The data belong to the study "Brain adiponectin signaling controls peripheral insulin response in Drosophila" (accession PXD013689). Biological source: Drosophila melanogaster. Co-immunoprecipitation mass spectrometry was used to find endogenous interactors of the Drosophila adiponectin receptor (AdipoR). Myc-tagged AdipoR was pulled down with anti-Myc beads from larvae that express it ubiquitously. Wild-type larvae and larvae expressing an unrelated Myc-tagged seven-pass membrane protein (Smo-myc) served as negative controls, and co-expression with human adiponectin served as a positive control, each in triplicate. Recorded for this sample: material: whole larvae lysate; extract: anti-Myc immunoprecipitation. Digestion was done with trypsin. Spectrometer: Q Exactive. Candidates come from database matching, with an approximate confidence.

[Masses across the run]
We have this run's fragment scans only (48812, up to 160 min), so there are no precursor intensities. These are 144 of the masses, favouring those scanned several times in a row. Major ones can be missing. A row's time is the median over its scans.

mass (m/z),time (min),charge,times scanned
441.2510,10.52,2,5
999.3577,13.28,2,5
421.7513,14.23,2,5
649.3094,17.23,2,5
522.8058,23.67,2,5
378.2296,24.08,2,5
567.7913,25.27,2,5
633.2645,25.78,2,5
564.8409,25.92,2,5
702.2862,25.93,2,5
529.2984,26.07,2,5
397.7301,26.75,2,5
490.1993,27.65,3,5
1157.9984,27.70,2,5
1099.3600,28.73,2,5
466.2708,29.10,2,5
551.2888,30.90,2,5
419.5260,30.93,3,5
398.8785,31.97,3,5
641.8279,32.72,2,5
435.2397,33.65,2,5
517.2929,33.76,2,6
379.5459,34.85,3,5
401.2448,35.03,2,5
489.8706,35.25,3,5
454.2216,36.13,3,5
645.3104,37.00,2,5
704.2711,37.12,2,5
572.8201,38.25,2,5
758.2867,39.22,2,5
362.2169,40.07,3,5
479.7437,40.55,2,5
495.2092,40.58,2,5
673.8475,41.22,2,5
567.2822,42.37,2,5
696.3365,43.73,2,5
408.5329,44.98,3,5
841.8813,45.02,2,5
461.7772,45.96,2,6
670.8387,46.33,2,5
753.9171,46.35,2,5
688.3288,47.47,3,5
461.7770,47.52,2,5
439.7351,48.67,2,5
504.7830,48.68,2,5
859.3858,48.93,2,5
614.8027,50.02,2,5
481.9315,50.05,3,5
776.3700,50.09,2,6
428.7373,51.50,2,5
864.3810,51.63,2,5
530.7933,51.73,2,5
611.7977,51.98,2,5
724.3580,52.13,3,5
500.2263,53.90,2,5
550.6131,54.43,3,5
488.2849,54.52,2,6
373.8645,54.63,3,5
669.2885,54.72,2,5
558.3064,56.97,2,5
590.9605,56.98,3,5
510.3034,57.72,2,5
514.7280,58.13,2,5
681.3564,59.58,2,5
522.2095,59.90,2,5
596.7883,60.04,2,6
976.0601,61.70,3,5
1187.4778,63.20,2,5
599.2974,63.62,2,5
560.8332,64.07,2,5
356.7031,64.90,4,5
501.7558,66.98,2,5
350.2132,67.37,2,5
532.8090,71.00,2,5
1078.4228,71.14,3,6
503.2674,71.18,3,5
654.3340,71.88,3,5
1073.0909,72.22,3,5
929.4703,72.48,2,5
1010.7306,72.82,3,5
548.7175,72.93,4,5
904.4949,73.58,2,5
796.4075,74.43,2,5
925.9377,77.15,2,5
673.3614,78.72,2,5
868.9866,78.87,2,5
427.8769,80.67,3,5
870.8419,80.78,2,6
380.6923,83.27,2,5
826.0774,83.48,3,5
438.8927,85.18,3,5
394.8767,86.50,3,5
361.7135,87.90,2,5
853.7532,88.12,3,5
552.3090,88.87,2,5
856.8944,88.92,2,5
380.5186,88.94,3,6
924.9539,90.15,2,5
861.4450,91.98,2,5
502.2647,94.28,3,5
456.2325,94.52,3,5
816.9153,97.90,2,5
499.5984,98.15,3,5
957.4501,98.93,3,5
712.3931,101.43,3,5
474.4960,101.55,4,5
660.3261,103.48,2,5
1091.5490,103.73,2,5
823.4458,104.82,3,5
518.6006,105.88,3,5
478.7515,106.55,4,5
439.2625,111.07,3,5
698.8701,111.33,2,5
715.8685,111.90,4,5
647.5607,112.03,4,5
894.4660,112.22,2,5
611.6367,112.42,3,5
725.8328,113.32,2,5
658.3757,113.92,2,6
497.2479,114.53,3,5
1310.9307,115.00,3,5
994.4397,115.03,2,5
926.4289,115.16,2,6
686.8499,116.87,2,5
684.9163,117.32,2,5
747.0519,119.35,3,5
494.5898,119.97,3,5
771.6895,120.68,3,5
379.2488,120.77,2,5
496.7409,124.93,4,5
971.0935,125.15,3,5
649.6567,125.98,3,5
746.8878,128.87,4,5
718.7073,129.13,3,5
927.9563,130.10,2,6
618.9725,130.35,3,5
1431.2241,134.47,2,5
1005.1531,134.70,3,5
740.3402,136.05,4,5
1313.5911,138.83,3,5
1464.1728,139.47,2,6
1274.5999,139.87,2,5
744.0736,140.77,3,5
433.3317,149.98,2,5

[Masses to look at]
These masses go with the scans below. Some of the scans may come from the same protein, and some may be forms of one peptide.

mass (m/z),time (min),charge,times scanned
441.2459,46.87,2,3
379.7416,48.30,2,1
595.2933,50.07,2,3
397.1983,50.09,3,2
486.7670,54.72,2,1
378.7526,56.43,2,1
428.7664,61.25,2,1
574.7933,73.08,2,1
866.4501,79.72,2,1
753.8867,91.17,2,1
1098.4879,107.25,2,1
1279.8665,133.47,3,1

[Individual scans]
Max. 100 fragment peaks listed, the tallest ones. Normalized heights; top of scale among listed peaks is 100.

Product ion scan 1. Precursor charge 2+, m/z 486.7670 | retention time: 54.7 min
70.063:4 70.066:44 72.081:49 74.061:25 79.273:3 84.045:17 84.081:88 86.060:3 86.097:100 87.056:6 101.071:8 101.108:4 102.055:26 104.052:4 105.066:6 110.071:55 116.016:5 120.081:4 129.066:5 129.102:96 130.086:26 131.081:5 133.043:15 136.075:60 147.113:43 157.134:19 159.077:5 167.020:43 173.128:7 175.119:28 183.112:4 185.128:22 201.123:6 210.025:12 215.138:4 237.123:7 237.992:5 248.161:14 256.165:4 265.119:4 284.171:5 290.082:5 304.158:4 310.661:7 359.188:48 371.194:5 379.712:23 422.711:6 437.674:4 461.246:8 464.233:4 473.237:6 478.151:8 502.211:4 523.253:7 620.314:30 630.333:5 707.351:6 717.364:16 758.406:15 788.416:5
Peak identities:
* 175.12 = y1
* 620.31 = y5
* 310.66 = y5++
* 717.36 = y6
* 359.19 = y6++
* 185.13 = b2
* 256.17 = b3
* 157.13 = a2
* 70.07 = imm. P
* 84.05 = imm. Q-NH3
* 86.10 = imm. L/I
* 101.07 = imm. Q
* 136.08 = imm. Y
Proposed sequence: IAAPPYGQR (confident)

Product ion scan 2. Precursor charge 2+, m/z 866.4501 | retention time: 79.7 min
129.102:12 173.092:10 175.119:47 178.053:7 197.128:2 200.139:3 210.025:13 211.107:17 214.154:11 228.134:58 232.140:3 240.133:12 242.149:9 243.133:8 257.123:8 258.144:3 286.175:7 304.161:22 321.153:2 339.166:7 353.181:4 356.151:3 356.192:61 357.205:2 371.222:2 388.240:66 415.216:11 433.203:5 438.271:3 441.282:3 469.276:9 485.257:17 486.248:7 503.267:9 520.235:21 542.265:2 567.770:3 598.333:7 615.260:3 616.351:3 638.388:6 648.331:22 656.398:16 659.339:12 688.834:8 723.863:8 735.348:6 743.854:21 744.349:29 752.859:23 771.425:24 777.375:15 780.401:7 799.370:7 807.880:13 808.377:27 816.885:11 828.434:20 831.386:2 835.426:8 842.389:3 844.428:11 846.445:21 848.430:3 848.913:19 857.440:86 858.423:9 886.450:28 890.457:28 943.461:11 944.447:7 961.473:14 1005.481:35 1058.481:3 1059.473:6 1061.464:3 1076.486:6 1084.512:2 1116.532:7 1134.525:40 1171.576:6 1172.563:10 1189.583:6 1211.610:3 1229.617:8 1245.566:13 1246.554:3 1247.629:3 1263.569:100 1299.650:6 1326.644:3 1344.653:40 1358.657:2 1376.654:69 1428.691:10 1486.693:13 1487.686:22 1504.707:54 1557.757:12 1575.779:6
Peak identities:
* 175.12 = y1
* 388.24 = y3
* 503.27 = y4
* 616.35 = y5
* 846.45 = y7
* 961.47 = y8
* 1076.49 = y9
* 1189.58 = y10
* 659.34 = y11++
* 723.86 = y12++
* 780.40 = y13++
* 173.09 = b2
* 286.18 = b3
* 415.22 = b4
* 656.40 = b6
* 771.43 = b7
* 886.45 = b8
* 1116.53 = b10
* 1229.62 = b11
* 1344.65 = b12
* 1557.76 = b14
* 486.25 = y4-NH3
* 828.43 = y7-H2O
* 943.46 = y8-H2O
* 944.45 = y8-NH3
* 1058.48 = y9-H2O
* 1059.47 = y9-NH3
* 1171.58 = y10-H2O
* 1172.56 = y10-NH3
* 1299.65 = y11-H2O
* 1428.69 = y12-H2O
* 638.39 = b6-H2O
* 485.26 = b9-H2O++
* 1211.61 = b11-H2O
* 1326.64 = b12-H2O
* 857.44 = parent-H2O++
Proposed sequence: TAIEKLDDTELN(+0.98)GRR (confident)

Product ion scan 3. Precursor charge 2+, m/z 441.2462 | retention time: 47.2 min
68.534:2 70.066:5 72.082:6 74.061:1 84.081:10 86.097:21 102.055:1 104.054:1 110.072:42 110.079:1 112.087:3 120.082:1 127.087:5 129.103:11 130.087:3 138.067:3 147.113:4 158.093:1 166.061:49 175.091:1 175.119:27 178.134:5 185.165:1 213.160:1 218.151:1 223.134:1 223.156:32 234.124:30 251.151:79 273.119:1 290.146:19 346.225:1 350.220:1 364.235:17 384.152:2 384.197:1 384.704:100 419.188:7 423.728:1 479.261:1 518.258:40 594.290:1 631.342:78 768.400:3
Peak identities:
* 175.12 = y1
* 290.15 = y2
* 419.19 = y3
* 518.26 = y4
* 631.34 = y5
* 768.40 = y6
* 384.70 = y6++
* 251.15 = b2
* 364.24 = b3
* 158.09 = y1-NH3
* 273.12 = y2-NH3
* 346.23 = b3-H2O
* 223.16 = a2
* 185.17 = int LV-CO
* 213.16 = int LV
* 350.22 = int HLV
* 479.26 = int HLVE
* 72.08 = imm. V
* 86.10 = imm. L/I
* 102.06 = imm. E
* 110.07 = imm. H
* 112.09 = imm. R-NH3
Proposed sequence: IHLVEDR (confident)

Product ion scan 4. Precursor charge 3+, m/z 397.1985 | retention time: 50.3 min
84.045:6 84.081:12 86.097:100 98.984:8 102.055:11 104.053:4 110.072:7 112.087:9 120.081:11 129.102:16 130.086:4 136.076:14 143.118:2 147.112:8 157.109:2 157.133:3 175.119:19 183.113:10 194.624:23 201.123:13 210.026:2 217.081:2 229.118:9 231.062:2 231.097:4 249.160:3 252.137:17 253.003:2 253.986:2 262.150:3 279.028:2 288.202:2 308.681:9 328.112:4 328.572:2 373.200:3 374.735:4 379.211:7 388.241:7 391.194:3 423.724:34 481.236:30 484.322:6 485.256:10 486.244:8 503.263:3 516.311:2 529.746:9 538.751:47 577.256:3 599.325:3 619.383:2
Compared with scan 2, the neutral mass is about 542.31 Da lighter. The peaks in common include scan 2's y1, y3 and y4. Shifted by that mass: scan 2's b7 to 229.12 (b2 here).
Peak identities:
* 175.12 = y1
* 388.24 = y3
* 194.62 = y3++
* 503.26 = y4
* 252.14 = y4++
* 308.68 = y5++
* 373.20 = y6++
* 423.72 = y7++
* 481.24 = y8++
* 538.75 = y9++
* 229.12 = b2
* 157.11 = y1-H2O
* 485.26 = y4-H2O
* 486.24 = y4-NH3
* 599.33 = y5-NH3
* 529.75 = y9-H2O++
* 201.12 = a2
* 391.19 = parent-H2O+++
* 217.08 = int DT
* 231.06 = int DD
* 231.10 = int TE
* 84.05 = imm. E-H2O
* 86.10 = imm. L/I
* 102.06 = imm. E
* 112.09 = imm. R-NH3
Proposed sequence: LDDTELN(+0.98)GRR (confident)

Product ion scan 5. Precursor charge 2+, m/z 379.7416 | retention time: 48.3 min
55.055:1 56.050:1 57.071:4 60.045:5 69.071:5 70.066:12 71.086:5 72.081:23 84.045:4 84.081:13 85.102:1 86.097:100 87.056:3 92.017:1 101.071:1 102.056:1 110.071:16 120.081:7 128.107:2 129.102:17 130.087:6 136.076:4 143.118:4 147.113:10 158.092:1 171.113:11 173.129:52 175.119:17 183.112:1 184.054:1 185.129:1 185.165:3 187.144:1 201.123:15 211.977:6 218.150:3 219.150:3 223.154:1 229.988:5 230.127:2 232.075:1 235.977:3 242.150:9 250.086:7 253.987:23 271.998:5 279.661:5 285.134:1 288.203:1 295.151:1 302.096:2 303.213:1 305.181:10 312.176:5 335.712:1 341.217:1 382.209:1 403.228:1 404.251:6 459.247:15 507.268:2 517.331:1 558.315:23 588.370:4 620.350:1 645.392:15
Peak identities:
* 147.11 = y1
* 218.15 = y2
* 305.18 = y3
* 404.25 = y4
* 517.33 = y5
* 588.37 = y6
* 645.39 = y7
* 171.11 = b2
* 242.15 = b3
* 129.10 = y1-H2O
* 130.09 = y1-NH3
* 201.12 = y2-NH3
* 143.12 = a2
* 185.13 = int AL
* 341.22 = int GALV
* 60.05 = imm. S
* 72.08 = imm. V
* 84.08 = imm. K-NH3
* 86.10 = imm. L/I
Proposed sequence: IGALVSAK (confident)

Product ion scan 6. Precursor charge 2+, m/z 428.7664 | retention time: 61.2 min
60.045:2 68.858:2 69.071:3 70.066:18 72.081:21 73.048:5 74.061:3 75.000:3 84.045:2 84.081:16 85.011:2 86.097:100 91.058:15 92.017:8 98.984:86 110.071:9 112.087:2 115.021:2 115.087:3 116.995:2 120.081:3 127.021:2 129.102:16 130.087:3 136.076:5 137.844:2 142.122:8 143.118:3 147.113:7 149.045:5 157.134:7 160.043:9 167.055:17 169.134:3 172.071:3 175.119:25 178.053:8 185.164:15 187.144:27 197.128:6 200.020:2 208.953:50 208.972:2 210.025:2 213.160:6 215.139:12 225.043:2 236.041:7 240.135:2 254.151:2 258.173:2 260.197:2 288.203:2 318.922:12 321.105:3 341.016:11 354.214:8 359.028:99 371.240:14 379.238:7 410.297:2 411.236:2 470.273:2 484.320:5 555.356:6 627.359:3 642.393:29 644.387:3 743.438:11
Peak identities:
* 175.12 = y1
* 371.24 = y3
* 484.32 = y4
* 555.36 = y5
* 642.39 = y6
* 743.44 = y7
* 215.14 = b2
* 354.21 = y3-NH3
* 197.13 = b2-H2O
* 187.14 = a2
* 60.05 = imm. S
* 70.07 = imm. P
* 72.08 = imm. V
* 74.06 = imm. T
* 86.10 = imm. L/I
* 112.09 = imm. R-NH3
Proposed sequence: ITSALPVR (confident)

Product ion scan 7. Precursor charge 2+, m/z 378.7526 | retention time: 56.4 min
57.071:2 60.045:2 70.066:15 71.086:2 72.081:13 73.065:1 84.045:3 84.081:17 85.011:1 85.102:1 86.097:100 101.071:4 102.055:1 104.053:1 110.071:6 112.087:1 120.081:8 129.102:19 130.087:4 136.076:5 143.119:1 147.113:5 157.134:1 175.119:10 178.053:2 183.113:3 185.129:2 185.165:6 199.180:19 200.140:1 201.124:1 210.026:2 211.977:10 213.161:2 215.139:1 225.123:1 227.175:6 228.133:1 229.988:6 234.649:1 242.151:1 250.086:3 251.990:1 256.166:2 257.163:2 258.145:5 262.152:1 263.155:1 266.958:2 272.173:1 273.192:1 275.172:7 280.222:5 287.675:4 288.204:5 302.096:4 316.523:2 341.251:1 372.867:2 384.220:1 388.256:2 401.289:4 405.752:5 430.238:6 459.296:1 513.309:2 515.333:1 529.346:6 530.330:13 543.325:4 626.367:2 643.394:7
Peak identities:
* 147.11 = y1
* 275.17 = y2
* 388.26 = y3
* 459.30 = y4
* 530.33 = y5
* 227.18 = b2
* 129.10 = y1-H2O
* 130.09 = y1-NH3
* 257.16 = y2-H2O
* 258.15 = y2-NH3
* 513.31 = y5-NH3
* 199.18 = a2
* 157.13 = int LA-CO
* 185.13 = int LA
* 242.15 = int IQ
* 256.17 = int LAA
* 84.05 = imm. Q-NH3
* 84.08 = imm. K-NH3
* 86.10 = imm. L/I
* 101.07 = imm. Q
Proposed sequence: LLAAIQK (confident)

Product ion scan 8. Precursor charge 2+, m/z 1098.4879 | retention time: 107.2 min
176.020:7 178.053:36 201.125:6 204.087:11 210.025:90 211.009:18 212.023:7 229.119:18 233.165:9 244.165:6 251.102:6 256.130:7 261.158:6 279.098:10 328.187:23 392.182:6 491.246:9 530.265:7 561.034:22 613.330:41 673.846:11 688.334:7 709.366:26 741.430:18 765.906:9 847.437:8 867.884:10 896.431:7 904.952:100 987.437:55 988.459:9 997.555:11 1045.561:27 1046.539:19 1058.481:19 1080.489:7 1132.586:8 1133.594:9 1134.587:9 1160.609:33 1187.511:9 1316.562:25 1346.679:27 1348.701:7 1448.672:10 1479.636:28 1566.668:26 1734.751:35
Peak identities:
* 530.27 = y4
* 688.33 = y6
* 987.44 = y9
* 1058.48 = y10
* 1187.51 = y11
* 1316.56 = y12
* 1479.64 = y13
* 1566.67 = y14
* 1734.75 = y16
* 867.88 = y16++
* 261.16 = b2
* 233.17 = a2
* 256.13 = int PAS
Proposed sequence: FLSNPASYEEAPSDSAYGYK (confident)

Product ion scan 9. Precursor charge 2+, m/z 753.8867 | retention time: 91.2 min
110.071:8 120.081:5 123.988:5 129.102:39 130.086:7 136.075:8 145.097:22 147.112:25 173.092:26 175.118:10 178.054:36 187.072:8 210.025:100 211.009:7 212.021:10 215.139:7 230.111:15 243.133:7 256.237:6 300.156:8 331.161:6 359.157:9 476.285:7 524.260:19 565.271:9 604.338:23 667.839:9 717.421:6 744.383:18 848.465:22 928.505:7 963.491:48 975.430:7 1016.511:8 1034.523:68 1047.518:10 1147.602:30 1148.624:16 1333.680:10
Peak identities:
* 147.11 = y1
* 476.29 = y5
* 604.34 = y7
* 717.42 = y8
* 848.47 = y9
* 963.49 = y10
* 1034.52 = y11
* 1147.60 = y12
* 1333.68 = y14
* 173.09 = b2
* 230.11 = b3
* 359.16 = b4
* 129.10 = y1-H2O
* 130.09 = y1-NH3
* 1016.51 = y11-H2O
* 145.10 = a2
* 331.16 = a4
* 744.38 = parent-H2O++
* 187.07 = int GE
* 215.14 = int EL-CO
* 243.13 = int EL
* 300.16 = int GEL
Proposed sequence: TAGELADMLGAGSGKK with an M+1 precursor (confident)

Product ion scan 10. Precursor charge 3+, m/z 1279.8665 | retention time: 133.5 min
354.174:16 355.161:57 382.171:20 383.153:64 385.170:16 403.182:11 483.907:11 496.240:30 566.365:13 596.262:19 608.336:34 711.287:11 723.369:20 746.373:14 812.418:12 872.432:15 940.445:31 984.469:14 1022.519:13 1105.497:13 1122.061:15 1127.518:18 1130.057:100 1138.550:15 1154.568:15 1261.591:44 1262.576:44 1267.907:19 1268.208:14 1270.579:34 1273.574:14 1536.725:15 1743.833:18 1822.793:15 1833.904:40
Peak identities: none
Proposed sequence: not identified

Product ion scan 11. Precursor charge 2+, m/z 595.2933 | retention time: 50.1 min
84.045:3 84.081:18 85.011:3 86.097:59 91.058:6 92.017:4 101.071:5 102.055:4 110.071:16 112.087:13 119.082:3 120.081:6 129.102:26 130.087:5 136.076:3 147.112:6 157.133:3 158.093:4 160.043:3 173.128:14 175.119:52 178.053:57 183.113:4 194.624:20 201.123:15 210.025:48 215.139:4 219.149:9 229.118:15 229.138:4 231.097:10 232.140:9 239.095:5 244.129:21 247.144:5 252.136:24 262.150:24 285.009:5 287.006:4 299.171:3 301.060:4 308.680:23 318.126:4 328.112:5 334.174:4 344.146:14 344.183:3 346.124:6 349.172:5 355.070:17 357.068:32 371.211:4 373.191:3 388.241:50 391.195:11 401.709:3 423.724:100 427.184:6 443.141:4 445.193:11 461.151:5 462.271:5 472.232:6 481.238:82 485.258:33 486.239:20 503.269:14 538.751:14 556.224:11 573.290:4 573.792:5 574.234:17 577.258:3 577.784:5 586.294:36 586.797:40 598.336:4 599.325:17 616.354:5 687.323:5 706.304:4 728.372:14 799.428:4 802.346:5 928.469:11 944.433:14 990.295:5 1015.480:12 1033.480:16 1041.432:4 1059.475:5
Same neutral mass as scan 4, in a different charge state and at about the same time. Shared peaks include that scan's b2, y1, y3, y4, y5++, y7++, y8++ and y9++.
Peak identities:
* 175.12 = y1
* 388.24 = y3
* 503.27 = y4
* 616.35 = y5
* 308.68 = y5++
* 423.72 = y7++
* 481.24 = y8++
* 538.75 = y9++
* 229.12 = b2
* 344.15 = b3
* 445.19 = b4
* 574.23 = b5
* 687.32 = b6
* 802.35 = b7
* 158.09 = y1-NH3
* 371.21 = y3-NH3
* 485.26 = y4-H2O
* 486.24 = y4-NH3
* 599.33 = y5-NH3
* 728.37 = y6-NH3
* 472.23 = y8-H2O++
* 1059.48 = y9-NH3
* 427.18 = b4-H2O
* 556.22 = b5-H2O
* 201.12 = a2
* 586.29 = parent-H2O++
* 231.10 = int TE
* 328.11 = int DTE-H2O
* 344.18 = int TEL
* 346.12 = int DTE
* 461.15 = int DDTE
* 84.05 = imm. E-H2O
* 86.10 = imm. L/I
* 102.06 = imm. E
* 112.09 = imm. R-NH3
* 586.80 = parent-H2O++ isotope
Proposed sequence: LDDTELN(+0.98)GRR (confident)

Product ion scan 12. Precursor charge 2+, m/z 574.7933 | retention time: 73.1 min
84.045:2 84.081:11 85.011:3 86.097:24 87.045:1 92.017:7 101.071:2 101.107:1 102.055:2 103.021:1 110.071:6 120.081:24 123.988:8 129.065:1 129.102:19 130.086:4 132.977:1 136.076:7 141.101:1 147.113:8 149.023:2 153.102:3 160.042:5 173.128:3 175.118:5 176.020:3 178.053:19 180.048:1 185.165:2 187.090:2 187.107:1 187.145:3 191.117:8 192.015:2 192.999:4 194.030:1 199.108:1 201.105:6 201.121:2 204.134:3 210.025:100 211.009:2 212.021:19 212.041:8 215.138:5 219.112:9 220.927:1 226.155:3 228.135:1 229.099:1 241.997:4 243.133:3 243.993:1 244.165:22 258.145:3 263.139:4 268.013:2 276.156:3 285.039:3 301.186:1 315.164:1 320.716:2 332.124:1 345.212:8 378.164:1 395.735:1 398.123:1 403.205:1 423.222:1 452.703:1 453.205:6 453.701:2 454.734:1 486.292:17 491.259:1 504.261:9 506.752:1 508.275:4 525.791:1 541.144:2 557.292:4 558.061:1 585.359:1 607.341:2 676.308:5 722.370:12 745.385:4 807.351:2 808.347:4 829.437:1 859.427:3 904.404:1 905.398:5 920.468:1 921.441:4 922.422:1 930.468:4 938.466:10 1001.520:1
Peak identities:
* 147.11 = y1
* 276.16 = y2
* 486.29 = y4
* 585.36 = y5
* 745.39 = y6
* 859.43 = y7
* 930.47 = y8
* 1001.52 = y9
* 219.11 = b2
* 129.10 = y1-H2O
* 130.09 = y1-NH3
* 258.15 = y2-H2O
* 201.11 = b2-H2O
* 191.12 = a2
* 84.05 = imm. E-H2O
* 84.08 = imm. K-NH3
* 86.10 = imm. L/I
* 101.11 = imm. K
* 102.06 = imm. E
* 120.08 = imm. F
Proposed sequence: FAANC(+57.02)VPIEK (confident)

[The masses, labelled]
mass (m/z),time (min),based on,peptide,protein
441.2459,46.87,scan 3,IHLVEDR,B52
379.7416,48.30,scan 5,IGALVSAK,Bx42
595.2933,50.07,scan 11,LDDTELN(+0.98)GRR,B52
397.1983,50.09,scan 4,LDDTELN(+0.98)GRR,B52
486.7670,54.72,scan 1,IAAPPYGQR,Bx42
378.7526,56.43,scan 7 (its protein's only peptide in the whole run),LLAAIQK,Ugt302C1 (rests on one peptide)
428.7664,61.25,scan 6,ITSALPVR,Bx42
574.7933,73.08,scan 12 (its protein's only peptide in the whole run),FAANC(+57.02)VPIEK,mfas-RK (rests on one peptide)
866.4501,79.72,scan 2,TAIEKLDDTELN(+0.98)GRR,B52
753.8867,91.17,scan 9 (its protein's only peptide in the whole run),TAGELADMLGAGSGKK with an M+1 precursor,mfas-RK (rests on one peptide)
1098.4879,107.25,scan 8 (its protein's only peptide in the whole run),FLSNPASYEEAPSDSAYGYK,Aminopeptidase (A9UNG9) (rests on one peptide)
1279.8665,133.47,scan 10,unassigned,-

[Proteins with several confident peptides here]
- Scans 1, 5 and 6: 3 peptides of Puff-specific protein Bx42 (Bx42, P39736). These scans cover residues 31-47 and 162-169 of its 547 residues.
- Scans 2, 3, 4 and 11: 3 peptides of Serine-arginine protein 55 (B52, P26686). These scans cover residues 171-192 of its 376 residues.
- Scans 9 and 12: 2 peptides of AT15809p (mfas-RK, E8NH73). These scans cover residues 333-348 and 432-441 of its 916 residues.